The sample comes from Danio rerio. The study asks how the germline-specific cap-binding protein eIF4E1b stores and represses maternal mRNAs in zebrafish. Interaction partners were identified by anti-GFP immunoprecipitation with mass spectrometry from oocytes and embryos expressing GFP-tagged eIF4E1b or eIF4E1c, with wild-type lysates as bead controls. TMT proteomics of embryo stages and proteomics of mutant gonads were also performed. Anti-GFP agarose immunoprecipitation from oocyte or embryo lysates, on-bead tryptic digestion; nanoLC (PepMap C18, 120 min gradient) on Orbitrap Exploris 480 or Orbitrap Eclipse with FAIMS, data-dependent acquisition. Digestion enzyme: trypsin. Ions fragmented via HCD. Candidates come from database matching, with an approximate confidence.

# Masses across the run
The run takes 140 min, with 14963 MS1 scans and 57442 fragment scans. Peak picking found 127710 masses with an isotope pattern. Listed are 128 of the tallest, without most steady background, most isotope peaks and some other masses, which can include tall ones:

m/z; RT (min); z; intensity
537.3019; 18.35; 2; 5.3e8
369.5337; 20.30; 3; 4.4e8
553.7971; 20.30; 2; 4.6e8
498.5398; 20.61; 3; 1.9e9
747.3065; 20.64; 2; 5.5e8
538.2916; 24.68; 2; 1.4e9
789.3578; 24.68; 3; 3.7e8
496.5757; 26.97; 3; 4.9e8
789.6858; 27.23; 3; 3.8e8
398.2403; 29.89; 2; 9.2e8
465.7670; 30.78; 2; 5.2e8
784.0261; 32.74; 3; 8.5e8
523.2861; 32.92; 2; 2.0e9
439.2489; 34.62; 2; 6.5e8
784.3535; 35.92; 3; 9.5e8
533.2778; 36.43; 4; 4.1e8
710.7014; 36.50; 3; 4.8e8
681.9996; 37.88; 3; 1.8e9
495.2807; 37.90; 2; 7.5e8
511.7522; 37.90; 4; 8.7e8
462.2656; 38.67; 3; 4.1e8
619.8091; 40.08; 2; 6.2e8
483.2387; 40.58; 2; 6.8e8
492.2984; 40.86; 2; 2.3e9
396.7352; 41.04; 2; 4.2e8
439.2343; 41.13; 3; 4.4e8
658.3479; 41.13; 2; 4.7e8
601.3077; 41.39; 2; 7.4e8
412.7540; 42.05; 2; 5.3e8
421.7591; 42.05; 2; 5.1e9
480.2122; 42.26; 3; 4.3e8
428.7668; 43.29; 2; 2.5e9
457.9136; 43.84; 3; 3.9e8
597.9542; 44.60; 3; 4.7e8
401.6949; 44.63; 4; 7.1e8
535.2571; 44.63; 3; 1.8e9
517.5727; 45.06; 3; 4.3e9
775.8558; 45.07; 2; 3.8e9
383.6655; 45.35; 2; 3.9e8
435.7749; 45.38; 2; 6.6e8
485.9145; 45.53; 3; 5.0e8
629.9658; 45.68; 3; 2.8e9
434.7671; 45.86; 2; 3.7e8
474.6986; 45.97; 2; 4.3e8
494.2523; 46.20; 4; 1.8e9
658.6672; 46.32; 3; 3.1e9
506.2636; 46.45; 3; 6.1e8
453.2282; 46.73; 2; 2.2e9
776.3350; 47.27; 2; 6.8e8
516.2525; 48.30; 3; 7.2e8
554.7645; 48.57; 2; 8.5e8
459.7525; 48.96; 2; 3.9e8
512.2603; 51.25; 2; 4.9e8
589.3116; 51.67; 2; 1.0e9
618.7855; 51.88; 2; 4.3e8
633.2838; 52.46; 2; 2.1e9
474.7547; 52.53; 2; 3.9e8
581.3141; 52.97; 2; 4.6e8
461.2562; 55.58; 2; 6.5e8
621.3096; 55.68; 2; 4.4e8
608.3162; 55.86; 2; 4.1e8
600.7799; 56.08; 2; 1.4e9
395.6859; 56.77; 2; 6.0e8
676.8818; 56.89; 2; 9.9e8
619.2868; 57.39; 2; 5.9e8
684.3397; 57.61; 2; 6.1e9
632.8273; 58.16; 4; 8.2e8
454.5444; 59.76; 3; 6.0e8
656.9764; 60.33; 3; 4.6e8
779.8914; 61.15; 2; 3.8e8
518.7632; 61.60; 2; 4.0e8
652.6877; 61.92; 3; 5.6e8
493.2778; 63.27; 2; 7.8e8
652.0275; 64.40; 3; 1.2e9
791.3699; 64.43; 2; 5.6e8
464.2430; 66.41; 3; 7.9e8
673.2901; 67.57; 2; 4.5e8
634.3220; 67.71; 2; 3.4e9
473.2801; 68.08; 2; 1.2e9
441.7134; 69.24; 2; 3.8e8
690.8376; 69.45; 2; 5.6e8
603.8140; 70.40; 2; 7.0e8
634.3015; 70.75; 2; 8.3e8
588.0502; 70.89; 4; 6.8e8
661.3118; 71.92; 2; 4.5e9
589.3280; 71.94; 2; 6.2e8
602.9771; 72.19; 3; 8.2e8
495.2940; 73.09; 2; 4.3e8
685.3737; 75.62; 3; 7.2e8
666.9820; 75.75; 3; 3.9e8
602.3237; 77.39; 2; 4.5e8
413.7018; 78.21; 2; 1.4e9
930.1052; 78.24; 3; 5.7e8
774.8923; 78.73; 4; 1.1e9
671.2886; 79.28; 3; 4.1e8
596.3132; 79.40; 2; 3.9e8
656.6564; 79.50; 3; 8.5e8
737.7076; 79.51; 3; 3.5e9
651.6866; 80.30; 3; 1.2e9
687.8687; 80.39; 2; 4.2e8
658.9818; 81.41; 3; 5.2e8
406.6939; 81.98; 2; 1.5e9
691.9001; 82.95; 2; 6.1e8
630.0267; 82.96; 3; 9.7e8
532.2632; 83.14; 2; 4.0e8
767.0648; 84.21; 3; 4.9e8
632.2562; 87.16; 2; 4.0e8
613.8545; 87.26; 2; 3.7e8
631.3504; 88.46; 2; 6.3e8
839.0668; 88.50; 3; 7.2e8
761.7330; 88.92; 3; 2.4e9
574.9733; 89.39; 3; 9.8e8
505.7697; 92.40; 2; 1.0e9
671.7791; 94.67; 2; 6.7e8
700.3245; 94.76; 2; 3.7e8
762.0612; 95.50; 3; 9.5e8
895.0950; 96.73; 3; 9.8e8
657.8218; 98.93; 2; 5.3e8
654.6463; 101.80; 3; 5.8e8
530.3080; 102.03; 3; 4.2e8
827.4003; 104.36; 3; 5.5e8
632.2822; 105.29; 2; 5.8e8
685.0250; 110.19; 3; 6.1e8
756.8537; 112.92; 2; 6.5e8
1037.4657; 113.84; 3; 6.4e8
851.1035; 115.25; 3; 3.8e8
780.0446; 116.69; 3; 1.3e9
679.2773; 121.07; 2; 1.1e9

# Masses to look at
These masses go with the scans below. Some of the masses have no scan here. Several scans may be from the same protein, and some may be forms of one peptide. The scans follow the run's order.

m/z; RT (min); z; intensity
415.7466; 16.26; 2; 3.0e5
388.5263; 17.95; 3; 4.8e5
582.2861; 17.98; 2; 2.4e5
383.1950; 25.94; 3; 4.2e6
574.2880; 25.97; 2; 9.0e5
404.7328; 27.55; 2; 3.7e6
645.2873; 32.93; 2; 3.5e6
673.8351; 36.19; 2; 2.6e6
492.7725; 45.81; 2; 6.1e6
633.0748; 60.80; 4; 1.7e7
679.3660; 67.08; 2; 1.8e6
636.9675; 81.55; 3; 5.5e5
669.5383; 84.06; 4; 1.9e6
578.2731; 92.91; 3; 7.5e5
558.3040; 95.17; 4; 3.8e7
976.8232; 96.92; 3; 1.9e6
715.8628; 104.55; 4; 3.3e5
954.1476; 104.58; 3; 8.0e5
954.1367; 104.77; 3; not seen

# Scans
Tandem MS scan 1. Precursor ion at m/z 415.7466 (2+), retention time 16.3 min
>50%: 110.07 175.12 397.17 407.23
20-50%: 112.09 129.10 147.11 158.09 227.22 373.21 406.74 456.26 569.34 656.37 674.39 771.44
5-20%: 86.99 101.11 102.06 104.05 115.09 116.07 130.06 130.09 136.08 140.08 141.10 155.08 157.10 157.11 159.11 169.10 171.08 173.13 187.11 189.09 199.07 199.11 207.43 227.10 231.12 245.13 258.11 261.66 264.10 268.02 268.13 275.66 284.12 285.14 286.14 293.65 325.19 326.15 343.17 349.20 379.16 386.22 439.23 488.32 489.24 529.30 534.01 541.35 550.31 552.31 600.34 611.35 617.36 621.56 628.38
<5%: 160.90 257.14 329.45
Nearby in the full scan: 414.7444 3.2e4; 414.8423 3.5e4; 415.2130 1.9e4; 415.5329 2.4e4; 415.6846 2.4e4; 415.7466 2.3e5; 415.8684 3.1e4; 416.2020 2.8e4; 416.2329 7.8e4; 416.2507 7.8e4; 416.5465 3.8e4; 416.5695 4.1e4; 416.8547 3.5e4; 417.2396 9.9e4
Proposed peptide: RGEILSR, probability 85% / RDALLSR, probability 10%
Protein: VPS35 endosomal protein-sorting factor-like (vps35l, A4VCH4)
Annotated peaks for the first candidate:
175.12 y1
488.32 y4
617.36 y5
674.39 y6
343.17 b3
456.26 b4
569.34 b5
656.37 b6
157.11 y1-H2O
158.09 y1-NH3
245.13 y2-NH3
600.34 y5-NH3
326.15 b3-NH3
439.23 b4-NH3
552.31 b5-NH3
541.35 a5
628.38 a6
406.74 precursor-H2O^2
407.23 precursor-NH3^2
102.06 Imm-E
112.09 Imm-R-NH3

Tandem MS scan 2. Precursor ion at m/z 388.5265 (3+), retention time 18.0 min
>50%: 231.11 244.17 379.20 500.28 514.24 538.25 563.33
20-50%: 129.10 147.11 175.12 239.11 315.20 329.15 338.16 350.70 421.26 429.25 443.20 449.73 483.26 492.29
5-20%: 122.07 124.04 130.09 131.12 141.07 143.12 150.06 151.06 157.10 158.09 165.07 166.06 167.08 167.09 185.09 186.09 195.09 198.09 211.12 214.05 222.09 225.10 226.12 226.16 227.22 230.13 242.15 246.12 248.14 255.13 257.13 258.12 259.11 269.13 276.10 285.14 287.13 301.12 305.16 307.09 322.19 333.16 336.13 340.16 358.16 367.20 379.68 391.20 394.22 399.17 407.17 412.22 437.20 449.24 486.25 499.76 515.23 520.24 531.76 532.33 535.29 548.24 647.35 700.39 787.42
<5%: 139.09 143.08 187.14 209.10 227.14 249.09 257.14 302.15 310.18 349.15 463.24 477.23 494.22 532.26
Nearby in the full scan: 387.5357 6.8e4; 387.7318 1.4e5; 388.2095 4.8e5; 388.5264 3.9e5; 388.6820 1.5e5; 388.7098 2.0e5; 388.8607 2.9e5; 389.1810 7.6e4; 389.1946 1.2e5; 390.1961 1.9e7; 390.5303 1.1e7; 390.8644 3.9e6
Proposed peptide: TM(ox)QSHAAVFR, probability 99%
Protein: Succinate dehydrogenase [ubiquinone] flavoprotein subunit, mitochondrial (sdha, Q7ZVF3)
Annotated peaks:
175.12 y1
322.19 y2
421.26 y3
492.29 y4
563.33 y5
700.39 y6
350.70 y6^2
787.42 y7
394.22 y7^2
531.76 y9^2
249.09 b2
301.12 b5^2
158.09 y1-NH3
305.16 y2-NH3
449.24 y8-H2O^2
449.73 y8-NH3^2
499.76 y9-CH4SO^2
185.09 b2-CH4SO
367.20 precursor-CH4SO^3

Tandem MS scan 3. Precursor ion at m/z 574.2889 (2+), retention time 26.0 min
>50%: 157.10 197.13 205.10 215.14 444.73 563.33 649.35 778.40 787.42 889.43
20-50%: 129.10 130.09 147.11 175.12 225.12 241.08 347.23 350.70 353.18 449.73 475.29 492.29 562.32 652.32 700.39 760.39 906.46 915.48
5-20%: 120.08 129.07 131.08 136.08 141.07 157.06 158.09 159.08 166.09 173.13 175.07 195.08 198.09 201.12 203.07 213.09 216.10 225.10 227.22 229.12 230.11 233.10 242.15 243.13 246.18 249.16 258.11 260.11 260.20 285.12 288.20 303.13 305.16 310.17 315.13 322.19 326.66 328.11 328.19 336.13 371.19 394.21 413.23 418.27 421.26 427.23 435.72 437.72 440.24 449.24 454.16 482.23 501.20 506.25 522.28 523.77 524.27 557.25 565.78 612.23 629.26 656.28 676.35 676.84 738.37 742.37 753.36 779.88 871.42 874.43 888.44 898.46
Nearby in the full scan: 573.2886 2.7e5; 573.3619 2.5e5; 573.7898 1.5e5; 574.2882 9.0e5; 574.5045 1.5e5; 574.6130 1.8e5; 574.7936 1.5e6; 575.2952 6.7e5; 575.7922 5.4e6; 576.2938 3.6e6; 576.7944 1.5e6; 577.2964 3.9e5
Against scan 2, the neutral mass is about 15.99 Da lighter. Shared peaks include scan 2's y2, y3, y4, y5, y6, y6^2, y7 and y7^2. Moved by the same mass, divided by the ion's charge: that scan's b2 to 233.10, y9^2 to 523.77.
Proposed peptide: TMQSHAAVFR, probability 99%
Protein: Succinate dehydrogenase [ubiquinone] flavoprotein subunit, mitochondrial (sdha, Q7ZVF3)
Annotated peaks:
175.12 y1
322.19 y2
421.26 y3
492.29 y4
563.33 y5
700.39 y6
350.70 y6^2
787.42 y7
394.21 y7^2
915.48 y8
523.77 y9^2
233.10 b2
656.28 b6
158.09 y1-NH3
305.16 y2-NH3
898.46 y8-NH3
449.24 y8-H2O^2
449.73 y8-NH3^2
205.10 a2
242.15 int AAV
120.08 Imm-F

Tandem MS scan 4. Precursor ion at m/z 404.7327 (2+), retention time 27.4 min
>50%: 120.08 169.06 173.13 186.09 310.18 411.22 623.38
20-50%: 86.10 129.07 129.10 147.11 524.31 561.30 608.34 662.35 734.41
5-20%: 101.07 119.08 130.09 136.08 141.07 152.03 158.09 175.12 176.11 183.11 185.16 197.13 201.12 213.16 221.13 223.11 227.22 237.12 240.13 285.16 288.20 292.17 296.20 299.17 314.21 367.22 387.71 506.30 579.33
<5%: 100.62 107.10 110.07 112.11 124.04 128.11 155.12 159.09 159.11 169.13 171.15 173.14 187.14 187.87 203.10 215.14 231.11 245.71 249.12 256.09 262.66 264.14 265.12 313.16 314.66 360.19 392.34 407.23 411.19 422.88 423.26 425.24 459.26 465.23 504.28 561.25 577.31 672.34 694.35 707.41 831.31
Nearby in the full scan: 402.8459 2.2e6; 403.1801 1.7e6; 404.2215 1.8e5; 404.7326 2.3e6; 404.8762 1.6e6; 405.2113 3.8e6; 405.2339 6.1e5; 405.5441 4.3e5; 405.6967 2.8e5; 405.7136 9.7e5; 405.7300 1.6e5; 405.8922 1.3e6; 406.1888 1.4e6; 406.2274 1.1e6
Proposed peptide: GQVITYK, probability 95%
Protein: Succinate dehydrogenase [ubiquinone] flavoprotein subunit, mitochondrial (sdha, Q7ZVF3)
Annotated peaks:
147.11 y1
310.18 y2
411.22 y3
524.31 y4
262.66 y4^2
623.38 y5
186.09 b2
285.16 b3
662.35 b6
129.10 y1-H2O
130.09 y1-NH3
292.17 y2-H2O
506.30 y4-H2O
734.41 y6-NH3
367.22 y6-H2O^2
169.06 b2-NH3
158.09 a2
185.16 int VI-CO
187.14 int IT-CO
197.13 int IT-H2O
213.16 int VI
215.14 int IT
237.12 int TY-CO
265.12 int TY
296.20 int VIT-H2O
314.21 int VIT
86.10 Imm-L/I
101.07 Imm-Q
136.08 Imm-Y

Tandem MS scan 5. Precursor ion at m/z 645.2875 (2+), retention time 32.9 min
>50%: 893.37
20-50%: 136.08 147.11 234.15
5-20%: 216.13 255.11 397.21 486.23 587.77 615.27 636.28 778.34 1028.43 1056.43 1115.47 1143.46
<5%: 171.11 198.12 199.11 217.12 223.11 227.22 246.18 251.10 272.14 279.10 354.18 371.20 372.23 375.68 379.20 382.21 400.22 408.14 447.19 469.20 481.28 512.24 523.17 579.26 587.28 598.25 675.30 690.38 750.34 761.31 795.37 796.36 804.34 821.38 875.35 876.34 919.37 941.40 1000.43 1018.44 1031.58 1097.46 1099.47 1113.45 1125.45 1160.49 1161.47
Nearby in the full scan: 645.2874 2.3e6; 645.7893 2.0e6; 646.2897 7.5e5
Proposed peptide: DRVDEYDYSK, probability 99%
Protein: Succinate dehydrogenase [ubiquinone] flavoprotein subunit, mitochondrial (sdha, Q7ZVF3)
Annotated peaks:
147.11 y1
234.15 y2
397.21 y3
512.24 y4
675.30 y5
804.34 y6
919.37 y7
1018.44 y8
587.77 y9^2
272.14 b2
371.20 b3
486.23 b4
615.27 b5
778.34 b6
893.37 b7
447.19 b7^2
1056.43 b8
1143.46 b9
216.13 y2-H2O
217.12 y2-NH3
379.20 y3-H2O
1000.43 y8-H2O
579.26 y9-NH3^2
255.11 b2-NH3
354.18 b3-NH3
469.20 b4-NH3
598.25 b5-NH3
761.31 b6-NH3
875.35 b7-H2O
876.34 b7-NH3
1125.45 b9-H2O
587.28 a5
750.34 a6
1028.43 a8
1115.47 a9
636.28 precursor-H2O^2
223.11 int YS-CO
251.10 int YS
279.10 int YD
408.14 int DEY
523.17 int DEYD
136.08 Imm-Y

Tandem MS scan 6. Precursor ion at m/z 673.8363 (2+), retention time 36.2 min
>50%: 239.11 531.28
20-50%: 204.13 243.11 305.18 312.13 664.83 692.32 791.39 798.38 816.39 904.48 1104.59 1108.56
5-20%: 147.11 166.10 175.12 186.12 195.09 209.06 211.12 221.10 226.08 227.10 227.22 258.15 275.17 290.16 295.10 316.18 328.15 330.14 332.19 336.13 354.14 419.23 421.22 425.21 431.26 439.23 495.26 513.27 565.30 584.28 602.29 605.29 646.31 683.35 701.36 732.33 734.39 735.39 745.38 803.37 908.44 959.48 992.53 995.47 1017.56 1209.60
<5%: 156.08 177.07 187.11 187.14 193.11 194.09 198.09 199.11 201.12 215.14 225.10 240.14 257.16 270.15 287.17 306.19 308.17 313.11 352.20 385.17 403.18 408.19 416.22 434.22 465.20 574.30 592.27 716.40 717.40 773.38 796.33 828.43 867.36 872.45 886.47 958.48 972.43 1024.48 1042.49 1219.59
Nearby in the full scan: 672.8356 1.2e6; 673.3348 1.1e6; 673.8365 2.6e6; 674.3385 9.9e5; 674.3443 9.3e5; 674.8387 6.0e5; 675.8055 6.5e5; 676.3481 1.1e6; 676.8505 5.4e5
Proposed peptide: HTLSYVDPETGK, probability 99%
Protein: Succinate dehydrogenase [ubiquinone] flavoprotein subunit, mitochondrial (sdha, Q7ZVF3)
Annotated peaks:
147.11 y1
204.13 y2
305.18 y3
434.22 y4
531.28 y5
646.31 y6
745.38 y7
908.44 y8
995.47 y9
1108.56 y10
1209.60 y11
239.11 b2
352.20 b3
439.23 b4
602.29 b5
701.36 b6
816.39 b7
1042.49 b9
186.12 y2-H2O
187.11 y2-NH3
287.17 y3-H2O
416.22 y4-H2O
513.27 y5-H2O
221.10 b2-H2O
421.22 b4-H2O
584.28 b5-H2O
683.35 b6-H2O
798.38 b7-H2O
1024.48 b9-H2O
211.12 a2
574.30 a5
664.83 precursor-H2O^2
187.14 int TL-CO
199.11 int PE-CO
201.12 int LS
215.14 int TL
227.10 int PE
328.15 int PET
385.17 int PETG
465.20 int SYVD
Probably mixed in: NQSIIVSGESGAGK (2+), giving b2 243.11, y3 275.17, b3 330.14, y4 332.19, y5 419.23, y7 605.29, y8 692.32, y9 791.39, y10 904.48, y11 1017.56, y12 1104.59

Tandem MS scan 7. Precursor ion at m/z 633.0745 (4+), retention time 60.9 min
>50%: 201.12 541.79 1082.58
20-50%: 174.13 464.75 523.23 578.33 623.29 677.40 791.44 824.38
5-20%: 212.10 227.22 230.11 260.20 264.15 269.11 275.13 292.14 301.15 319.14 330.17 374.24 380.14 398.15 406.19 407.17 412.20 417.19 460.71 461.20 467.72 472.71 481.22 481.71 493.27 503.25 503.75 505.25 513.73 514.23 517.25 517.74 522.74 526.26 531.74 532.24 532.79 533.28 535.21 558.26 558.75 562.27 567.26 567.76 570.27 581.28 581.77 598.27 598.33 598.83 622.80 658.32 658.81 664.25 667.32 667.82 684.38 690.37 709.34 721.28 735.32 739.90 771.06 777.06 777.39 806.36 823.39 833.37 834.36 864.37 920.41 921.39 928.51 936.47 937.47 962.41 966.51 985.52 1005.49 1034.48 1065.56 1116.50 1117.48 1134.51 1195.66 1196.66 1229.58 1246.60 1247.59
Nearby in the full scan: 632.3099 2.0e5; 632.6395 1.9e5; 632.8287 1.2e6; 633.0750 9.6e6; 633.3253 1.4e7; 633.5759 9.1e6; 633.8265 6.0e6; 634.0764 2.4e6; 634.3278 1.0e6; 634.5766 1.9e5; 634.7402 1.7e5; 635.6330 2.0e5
Proposed peptide: not identified

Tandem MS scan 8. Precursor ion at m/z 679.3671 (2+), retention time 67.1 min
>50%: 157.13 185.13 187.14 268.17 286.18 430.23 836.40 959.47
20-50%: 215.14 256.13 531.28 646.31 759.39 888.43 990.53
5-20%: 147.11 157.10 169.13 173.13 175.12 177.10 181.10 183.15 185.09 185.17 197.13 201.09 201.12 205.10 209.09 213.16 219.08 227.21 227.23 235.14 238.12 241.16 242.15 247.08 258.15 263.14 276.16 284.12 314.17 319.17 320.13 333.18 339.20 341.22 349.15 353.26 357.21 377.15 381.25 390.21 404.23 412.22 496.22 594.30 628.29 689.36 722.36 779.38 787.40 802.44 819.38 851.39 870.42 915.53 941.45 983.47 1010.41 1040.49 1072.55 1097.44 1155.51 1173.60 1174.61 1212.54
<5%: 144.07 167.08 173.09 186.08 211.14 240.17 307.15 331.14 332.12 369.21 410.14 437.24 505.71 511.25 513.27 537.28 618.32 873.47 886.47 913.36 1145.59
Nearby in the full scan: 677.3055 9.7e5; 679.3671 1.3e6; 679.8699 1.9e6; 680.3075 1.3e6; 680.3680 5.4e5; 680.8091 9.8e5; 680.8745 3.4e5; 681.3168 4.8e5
Proposed peptide: ALTIAEIDTPGEK, probability 99%
Protein: Succinate dehydrogenase [ubiquinone] flavoprotein subunit, mitochondrial (sdha, Q7ZVF3)
Annotated peaks:
147.11 y1
276.16 y2
333.18 y3
430.23 y4
531.28 y5
646.31 y6
759.39 y7
888.43 y8
959.47 y9
1072.55 y10
1173.60 y11
185.13 b2
286.18 b3
258.15 y2-H2O
412.22 y4-H2O
513.27 y5-H2O
628.29 y6-H2O
870.42 y8-H2O
941.45 y9-H2O
268.17 b3-H2O
381.25 b4-H2O
157.13 a2
173.09 int AE-CO
187.14 int LT-CO
197.13 int LT-H2O
201.09 int AE
215.14 int LT
238.12 int TPG-H2O
256.13 int TPG
284.12 int PGE
314.17 int IAE
1174.61 y11 M+1

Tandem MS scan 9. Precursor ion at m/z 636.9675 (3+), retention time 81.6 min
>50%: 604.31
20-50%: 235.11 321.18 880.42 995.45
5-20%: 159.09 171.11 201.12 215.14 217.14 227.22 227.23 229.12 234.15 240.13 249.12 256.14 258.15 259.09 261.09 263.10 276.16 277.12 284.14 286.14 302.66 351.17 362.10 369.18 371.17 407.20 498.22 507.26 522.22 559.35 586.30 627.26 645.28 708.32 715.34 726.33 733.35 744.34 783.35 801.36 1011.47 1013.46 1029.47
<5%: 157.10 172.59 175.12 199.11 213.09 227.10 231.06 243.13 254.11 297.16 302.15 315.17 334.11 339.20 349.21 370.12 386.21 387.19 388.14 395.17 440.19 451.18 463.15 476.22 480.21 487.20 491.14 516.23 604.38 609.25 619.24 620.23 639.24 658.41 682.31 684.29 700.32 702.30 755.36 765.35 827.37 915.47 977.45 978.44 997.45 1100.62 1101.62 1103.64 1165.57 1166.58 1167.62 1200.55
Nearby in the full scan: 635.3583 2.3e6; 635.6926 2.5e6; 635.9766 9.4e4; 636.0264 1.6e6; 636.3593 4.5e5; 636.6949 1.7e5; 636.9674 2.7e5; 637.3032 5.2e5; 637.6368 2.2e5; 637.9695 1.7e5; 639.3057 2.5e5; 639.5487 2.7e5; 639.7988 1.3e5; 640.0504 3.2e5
Proposed peptide: EKEEEVGLDFEPWSSK, probability 99%
Protein: VPS35 endosomal protein-sorting factor-like (vps35l, A4VCH4)
Annotated peaks:
234.15 y2
321.18 y3
507.26 y4
604.31 y5
302.66 y5^2
733.35 y6
880.42 y7
995.45 y8
1165.57 y10
258.15 b2
387.19 b3
516.23 b4
645.28 b5
744.34 b6
801.36 b7
1029.47 b9
586.30 y5-H2O
715.34 y6-H2O
977.45 y8-H2O
240.13 b2-H2O
369.18 b3-H2O
627.26 b5-H2O
726.33 b6-H2O
783.35 b7-H2O
1011.47 b9-H2O
157.10 int VG
171.11 int GL
199.11 int EP-CO
201.12 int EV-CO
227.10 int EP
229.12 int EV
235.11 int DF-CO
249.12 int FE-CO
256.14 int PW-CO
259.09 int EE
263.10 int DF
277.12 int FE
284.14 int PW
286.14 int EVG
370.12 int EEE-H2O
371.17 int PWS
388.14 int EEE
487.20 int EEEV
159.09 Imm-W
1166.58 y10 M+1

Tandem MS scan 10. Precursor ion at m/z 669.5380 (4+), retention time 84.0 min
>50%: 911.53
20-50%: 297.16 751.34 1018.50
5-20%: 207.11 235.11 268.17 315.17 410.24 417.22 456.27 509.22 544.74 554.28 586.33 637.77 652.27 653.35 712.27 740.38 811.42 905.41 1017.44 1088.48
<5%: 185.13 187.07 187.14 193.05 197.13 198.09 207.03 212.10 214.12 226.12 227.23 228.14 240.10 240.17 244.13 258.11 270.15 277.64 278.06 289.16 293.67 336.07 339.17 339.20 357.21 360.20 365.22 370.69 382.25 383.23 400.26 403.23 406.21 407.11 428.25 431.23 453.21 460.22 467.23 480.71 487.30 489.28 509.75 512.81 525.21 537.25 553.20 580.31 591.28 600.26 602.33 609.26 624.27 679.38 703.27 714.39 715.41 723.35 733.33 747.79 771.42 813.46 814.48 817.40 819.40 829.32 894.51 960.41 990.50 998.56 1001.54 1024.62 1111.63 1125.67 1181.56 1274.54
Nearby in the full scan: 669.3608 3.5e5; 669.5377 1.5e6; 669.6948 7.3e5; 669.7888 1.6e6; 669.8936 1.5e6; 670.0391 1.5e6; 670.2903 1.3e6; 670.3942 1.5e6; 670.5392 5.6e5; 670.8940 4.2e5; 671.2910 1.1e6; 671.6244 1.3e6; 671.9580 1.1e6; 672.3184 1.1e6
Proposed peptide: DGQDHVVPGLYAC[+45.9877]GEAGC[+45.9877]ASVHGANR, probability 90%
Protein: Succinate dehydrogenase [ubiquinone] flavoprotein subunit, mitochondrial (sdha, Q7ZVF3)
Annotated peaks:
289.16 y2
360.20 y3
417.22 y4
554.28 y5
277.64 y5^2
653.35 y6
740.38 y7
370.69 y7^2
811.42 y8
406.21 y8^2
960.41 y9
480.71 y9^2
1017.44 y10
509.22 y10^2
1088.48 y11
544.74 y11^2
609.26 y12^2
1274.54 y13
637.77 y13^2
712.27 y14^2
747.79 y15^2
829.32 y16^2
553.20 b5
652.27 b6
751.34 b7
905.41 b9
453.21 b9^2
1018.50 b10
509.75 b10^2
1181.56 b11
591.28 b11^2
537.25 y5-NH3
600.26 y12-H2O^2
703.27 y14-H2O^2
733.33 b7-H2O
525.21 a5
624.27 a6
723.35 a7
990.50 a10
187.07 int GE
197.13 int VP
207.03 int C[+45.9877]G
207.11 int YA-CO
235.11 int YA
240.10 int GEA-H2O
258.11 int GEA
268.17 int PGL
278.06 int AC[+45.9877]G
336.07 int C[+45.9877]GE
407.11 int AC[+45.9877]GE
431.23 int PGLY

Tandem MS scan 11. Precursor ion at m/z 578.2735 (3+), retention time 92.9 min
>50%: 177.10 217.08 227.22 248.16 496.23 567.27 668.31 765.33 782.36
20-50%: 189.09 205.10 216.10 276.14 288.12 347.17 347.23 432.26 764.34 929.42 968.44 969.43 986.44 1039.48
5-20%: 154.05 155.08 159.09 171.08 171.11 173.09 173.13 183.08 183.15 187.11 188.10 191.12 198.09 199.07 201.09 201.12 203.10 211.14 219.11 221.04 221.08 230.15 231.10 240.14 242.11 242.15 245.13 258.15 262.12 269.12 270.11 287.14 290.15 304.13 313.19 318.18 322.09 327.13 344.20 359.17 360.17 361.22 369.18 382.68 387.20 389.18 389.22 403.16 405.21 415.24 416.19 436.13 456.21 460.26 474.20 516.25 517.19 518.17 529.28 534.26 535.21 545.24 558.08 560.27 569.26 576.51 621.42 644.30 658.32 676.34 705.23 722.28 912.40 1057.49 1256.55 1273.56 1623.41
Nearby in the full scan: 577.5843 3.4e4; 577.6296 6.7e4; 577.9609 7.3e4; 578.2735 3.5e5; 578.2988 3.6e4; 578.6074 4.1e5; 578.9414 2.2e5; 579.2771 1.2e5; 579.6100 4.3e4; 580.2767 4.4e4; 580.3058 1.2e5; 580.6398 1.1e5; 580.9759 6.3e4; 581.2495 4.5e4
Proposed peptide: AAFGLSEAGFNTAC[+45.9877]VTK, probability 90%
Protein: Succinate dehydrogenase [ubiquinone] flavoprotein subunit, mitochondrial (sdha, Q7ZVF3)
Annotated peaks:
248.16 y2
347.23 y3
496.23 y4
567.27 y5
668.31 y6
782.36 y7
929.42 y8
986.44 y9
1057.49 y10
1273.56 y12
290.15 b3
347.17 b4
460.26 b5
676.34 b7
230.15 y2-H2O
764.34 y7-H2O
765.33 y7-NH3
382.68 y7-H2O^2
912.40 y8-NH3
456.21 y8-H2O^2
968.44 y9-H2O
969.43 y9-NH3
1039.48 y10-H2O
529.28 b6-H2O
658.32 b7-H2O
432.26 a5
155.08 int TA-H2O
171.11 int GL
173.09 int TA
173.13 int LS-CO
177.10 int FG-CO
183.08 int EA-H2O
188.10 int NT-CO
189.09 int SE-CO
191.12 int AF-CO
198.09 int NT-H2O
199.07 int SE-H2O
201.09 int EA
201.12 int LS
205.10 int FG
216.10 int NT
217.08 int SE
219.11 int AF
221.04 int AC[+45.9877]
240.14 int GLS-H2O
258.15 int GLS
262.12 int FN
269.12 int NTA-H2O
270.11 int SEA-H2O
276.14 int AFG
287.14 int NTA
288.12 int SEA
318.18 int FGL
322.09 int TAC[+45.9877]
389.22 int AFGL
405.21 int FGLS
436.13 int NTAC[+45.9877]

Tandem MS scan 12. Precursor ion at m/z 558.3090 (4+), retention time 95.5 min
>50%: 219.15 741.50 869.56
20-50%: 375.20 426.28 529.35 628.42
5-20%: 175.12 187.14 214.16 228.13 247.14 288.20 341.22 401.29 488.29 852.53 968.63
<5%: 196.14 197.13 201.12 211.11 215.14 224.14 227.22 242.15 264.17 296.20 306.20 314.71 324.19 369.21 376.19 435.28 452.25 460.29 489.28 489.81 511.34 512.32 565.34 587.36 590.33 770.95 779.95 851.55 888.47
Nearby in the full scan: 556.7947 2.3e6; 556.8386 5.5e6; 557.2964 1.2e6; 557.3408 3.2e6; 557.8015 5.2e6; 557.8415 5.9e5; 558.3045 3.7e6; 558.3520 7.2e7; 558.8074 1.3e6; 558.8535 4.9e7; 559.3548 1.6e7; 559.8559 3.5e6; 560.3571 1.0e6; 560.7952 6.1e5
Proposed peptide: unknown
A peptide near this m/z would explain some peaks: FVQLVQLLR (2+), giving y1 175.12, b2 247.14, y2 288.20, b3 375.20, y3 401.29, b4 488.29, y4 529.35, b5 587.36, y5 628.42, y6 741.50, y7 869.56, y8 968.63

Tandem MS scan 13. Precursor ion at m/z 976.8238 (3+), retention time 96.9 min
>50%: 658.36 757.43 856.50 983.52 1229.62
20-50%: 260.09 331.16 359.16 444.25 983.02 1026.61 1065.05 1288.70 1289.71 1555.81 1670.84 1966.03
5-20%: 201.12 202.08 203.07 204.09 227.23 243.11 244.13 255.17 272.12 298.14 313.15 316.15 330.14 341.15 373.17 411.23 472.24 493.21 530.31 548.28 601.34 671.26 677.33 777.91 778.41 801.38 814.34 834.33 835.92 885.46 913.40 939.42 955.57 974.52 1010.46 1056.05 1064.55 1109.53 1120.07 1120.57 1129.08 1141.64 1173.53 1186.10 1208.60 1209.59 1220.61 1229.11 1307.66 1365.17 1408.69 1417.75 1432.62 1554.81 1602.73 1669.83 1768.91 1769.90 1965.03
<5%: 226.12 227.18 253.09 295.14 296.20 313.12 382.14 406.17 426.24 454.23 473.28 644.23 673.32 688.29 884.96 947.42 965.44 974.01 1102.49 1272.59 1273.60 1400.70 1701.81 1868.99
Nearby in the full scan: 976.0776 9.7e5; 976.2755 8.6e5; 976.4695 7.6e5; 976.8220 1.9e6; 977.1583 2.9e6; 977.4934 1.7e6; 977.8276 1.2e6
Proposed peptide: ISDGVSNQYPVVDHEFDAVVVGAGGAGLR, probability 99%
Protein: Succinate dehydrogenase [ubiquinone] flavoprotein subunit, mitochondrial (sdha, Q7ZVF3)
Annotated peaks:
473.28 y5
530.31 y6
601.34 y7
658.36 y8
757.43 y9
856.50 y10
955.57 y11
1026.61 y12
1141.64 y13
1288.70 y14
1417.75 y15
1554.81 y16
777.91 y16^2
1669.83 y17
1768.91 y18
884.96 y18^2
1965.03 y20
983.02 y20^2
1064.55 y21^2
1229.11 y24^2
201.12 b2
316.15 b3
373.17 b4
472.24 b5
673.32 b7
801.38 b8
974.01 y20-H2O^2
1120.07 y22-NH3^2
1220.61 y24-NH3^2
298.14 b3-H2O
454.23 b5-H2O
947.42 b9-NH3
444.25 a5
202.08 int SN
203.07 int SD
226.12 int GVS-H2O
243.11 int NQ
244.13 int GVS
253.09 int DH
260.09 int SDG
272.12 int DGV
296.20 int PVV
330.14 int SNQ
359.16 int SDGV
382.14 int DHE
406.17 int NQY
411.23 int PVVD
493.21 int SNQY
548.28 int PVVDH
677.33 int PVVDHE
778.41 y16^2 M+1
885.46 y18^2 M+1
974.52 y20-H2O^2 M+1
1120.57 y22-NH3^2 M+1
1289.71 y14 M+1
1555.81 y16 M+1
1670.84 y17 M+1
1769.90 y18 M+1
1966.03 y20 M+1

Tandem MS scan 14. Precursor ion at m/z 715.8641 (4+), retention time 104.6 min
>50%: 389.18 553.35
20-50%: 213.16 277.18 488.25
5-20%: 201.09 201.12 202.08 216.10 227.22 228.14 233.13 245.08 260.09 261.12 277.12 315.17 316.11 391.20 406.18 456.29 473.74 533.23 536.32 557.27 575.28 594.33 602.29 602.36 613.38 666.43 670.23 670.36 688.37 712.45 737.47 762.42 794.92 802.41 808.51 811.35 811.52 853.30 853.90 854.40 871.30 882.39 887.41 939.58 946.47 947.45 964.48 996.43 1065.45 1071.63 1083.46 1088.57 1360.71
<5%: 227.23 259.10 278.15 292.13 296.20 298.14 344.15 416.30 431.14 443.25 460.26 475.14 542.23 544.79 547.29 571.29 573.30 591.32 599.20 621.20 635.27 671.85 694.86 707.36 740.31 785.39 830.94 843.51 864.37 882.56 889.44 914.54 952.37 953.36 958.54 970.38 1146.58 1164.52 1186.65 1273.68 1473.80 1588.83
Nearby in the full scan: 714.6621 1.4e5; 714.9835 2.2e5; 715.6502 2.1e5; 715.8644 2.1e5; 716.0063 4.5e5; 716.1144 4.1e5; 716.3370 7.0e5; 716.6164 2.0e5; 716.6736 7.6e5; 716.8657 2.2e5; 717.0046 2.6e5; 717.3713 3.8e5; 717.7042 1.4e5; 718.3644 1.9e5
Proposed peptide: VTLEYRPVIDSSLDAEDC[+45.9877]AAIPPAIR, probability 90%
Protein: Succinate dehydrogenase [ubiquinone] flavoprotein subunit, mitochondrial (sdha, Q7ZVF3)
Annotated peaks:
456.29 y4
553.35 y5
277.18 y5^2
666.43 y6
737.47 y7
808.51 y8
201.12 b2
443.25 b4
762.42 b6
958.54 b8
1071.63 b9
536.32 b9^2
1186.65 b10
1273.68 b11
1360.71 b12
1473.80 b13
1588.83 b14
794.92 b14^2
296.20 b3-H2O
671.85 b12-H2O^2
316.11 int DAE
431.14 int DAED

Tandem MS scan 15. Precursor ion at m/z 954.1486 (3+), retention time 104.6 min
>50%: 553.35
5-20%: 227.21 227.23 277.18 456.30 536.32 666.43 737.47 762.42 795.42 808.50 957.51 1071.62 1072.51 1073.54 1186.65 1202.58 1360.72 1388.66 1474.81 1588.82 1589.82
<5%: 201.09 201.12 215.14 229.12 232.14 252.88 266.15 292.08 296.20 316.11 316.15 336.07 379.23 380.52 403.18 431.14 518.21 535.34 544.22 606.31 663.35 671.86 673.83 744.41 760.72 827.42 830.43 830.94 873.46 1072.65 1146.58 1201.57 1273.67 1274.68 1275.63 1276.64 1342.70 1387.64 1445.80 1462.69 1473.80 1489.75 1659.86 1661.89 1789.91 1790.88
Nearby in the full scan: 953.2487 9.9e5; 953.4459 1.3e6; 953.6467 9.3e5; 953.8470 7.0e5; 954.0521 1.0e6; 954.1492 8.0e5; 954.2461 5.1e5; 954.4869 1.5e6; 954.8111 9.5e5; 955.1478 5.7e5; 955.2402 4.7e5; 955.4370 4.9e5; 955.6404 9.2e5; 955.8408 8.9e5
Same neutral mass as scan 14, in a different charge state and at about the same time. Shared peaks include scan 14's b13, b14, y4, y5, y5^2, y6, y7 and y8.
Proposed peptide: VTLEYRPVIDSSLDAEDC[+45.9877]AAIPPAIR, probability 90%
Protein: Succinate dehydrogenase [ubiquinone] flavoprotein subunit, mitochondrial (sdha, Q7ZVF3)
Annotated peaks:
456.30 y4
553.35 y5
277.18 y5^2
666.43 y6
737.47 y7
808.50 y8
957.51 y9
1201.57 y11
1387.64 y13
201.12 b2
606.31 b5
762.42 b6
1071.62 b9
536.32 b9^2
1186.65 b10
1273.67 b11
1360.72 b12
1473.80 b13
1588.82 b14
1659.86 b15
830.43 b15^2
296.20 b3-H2O
744.41 b6-H2O
1342.70 b12-H2O
671.86 b12-H2O^2
1445.80 a13
201.09 int AE
215.14 int TL
229.12 int ID
266.15 int PPA
292.08 int C[+45.9877]AA
316.11 int DAE
316.15 int IDS
336.07 int DC[+45.9877]A
379.23 int AIPP
403.18 int IDSS
431.14 int DAED
1274.68 b11 M+1
1474.81 b13 M+1
1589.82 b14 M+1

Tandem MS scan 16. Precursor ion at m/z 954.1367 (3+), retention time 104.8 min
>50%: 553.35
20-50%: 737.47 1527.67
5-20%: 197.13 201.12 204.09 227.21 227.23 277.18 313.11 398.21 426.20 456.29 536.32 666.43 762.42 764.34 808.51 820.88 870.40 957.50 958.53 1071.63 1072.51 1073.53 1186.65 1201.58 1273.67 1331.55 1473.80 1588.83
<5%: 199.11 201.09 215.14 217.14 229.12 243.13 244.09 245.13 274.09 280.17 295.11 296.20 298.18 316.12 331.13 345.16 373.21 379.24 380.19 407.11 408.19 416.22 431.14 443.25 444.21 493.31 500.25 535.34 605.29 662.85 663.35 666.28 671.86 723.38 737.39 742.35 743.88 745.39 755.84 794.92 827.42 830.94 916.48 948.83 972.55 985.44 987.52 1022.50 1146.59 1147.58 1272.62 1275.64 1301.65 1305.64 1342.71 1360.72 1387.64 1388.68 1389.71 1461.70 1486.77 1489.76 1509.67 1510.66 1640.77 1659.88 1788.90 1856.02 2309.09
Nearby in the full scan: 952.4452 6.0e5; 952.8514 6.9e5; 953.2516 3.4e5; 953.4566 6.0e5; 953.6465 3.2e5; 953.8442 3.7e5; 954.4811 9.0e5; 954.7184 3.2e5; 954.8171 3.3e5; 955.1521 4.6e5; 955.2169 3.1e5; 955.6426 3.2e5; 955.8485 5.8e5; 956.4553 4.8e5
Same precursor as scan 15 and at about the same time. The peaks in common include that scan's y5, y5^2, y6, y7, y8, y9, y11 and y13.
Proposed peptide: VTLEYRPVIDSSLDAEDC[+45.9877]AAIPPAIR, probability 90%
Protein: Succinate dehydrogenase [ubiquinone] flavoprotein subunit, mitochondrial (sdha, Q7ZVF3)
Annotated peaks:
456.29 y4
553.35 y5
277.18 y5^2
666.43 y6
737.47 y7
808.51 y8
957.50 y9
1201.58 y11
1272.62 y12
1387.64 y13
201.12 b2
443.25 b4
762.42 b6
958.53 b8
1071.63 b9
536.32 b9^2
1186.65 b10
1273.67 b11
1360.72 b12
1473.80 b13
1588.83 b14
794.92 b14^2
1659.88 b15
1788.90 b16
742.35 y14-NH3^2
296.20 b3-H2O
745.39 b6-NH3
1342.71 b12-H2O
671.86 b12-H2O^2
197.13 int PV
201.09 int AE
215.14 int TL
229.12 int ID
243.13 int LE
316.12 int DAE
379.24 int AIPP
407.11 int DC[+45.9877]AA
431.14 int DAED

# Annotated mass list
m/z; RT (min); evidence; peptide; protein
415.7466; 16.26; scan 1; RGEILSR; vps35l
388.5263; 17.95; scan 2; TM(ox)QSHAAVFR; sdha
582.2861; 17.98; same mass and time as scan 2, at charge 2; TM(ox)QSHAAVFR; sdha
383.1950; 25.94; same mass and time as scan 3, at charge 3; TMQSHAAVFR; sdha
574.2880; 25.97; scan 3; TMQSHAAVFR; sdha
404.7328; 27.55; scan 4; GQVITYK; sdha
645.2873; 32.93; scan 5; DRVDEYDYSK; sdha
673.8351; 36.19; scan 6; HTLSYVDPETGK; sdha
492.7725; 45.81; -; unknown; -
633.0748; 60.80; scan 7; unknown; -
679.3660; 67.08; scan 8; ALTIAEIDTPGEK; sdha
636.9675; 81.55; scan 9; EKEEEVGLDFEPWSSK; vps35l
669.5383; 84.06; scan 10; DGQDHVVPGLYAC[+45.9877]GEAGC[+45.9877]ASVHGANR; sdha
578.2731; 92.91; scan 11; AAFGLSEAGFNTAC[+45.9877]VTK; sdha
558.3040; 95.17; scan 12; unknown; -
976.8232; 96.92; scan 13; ISDGVSNQYPVVDHEFDAVVVGAGGAGLR; sdha
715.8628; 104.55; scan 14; VTLEYRPVIDSSLDAEDC[+45.9877]AAIPPAIR; sdha
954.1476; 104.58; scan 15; VTLEYRPVIDSSLDAEDC[+45.9877]AAIPPAIR; sdha
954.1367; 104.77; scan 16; VTLEYRPVIDSSLDAEDC[+45.9877]AAIPPAIR; sdha

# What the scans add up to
- Scans 1 and 9: 2 peptides of VPS35 endosomal protein-sorting factor-like (vps35l, A4VCH4). These scans cover residues 106-128 of its 963 residues.
- Scans 2, 3, 4, 5, 6, 8, 10, 11, 13, 14, 15 and 16: 9 peptides of Succinate dehydrogenase [ubiquinone] flavoprotein subunit, mitochondrial (sdha, Q7ZVF3). These scans cover residues 44-89, 416-448, 465-477, 515-524, 596-605 and 622-659 of its 661 residues.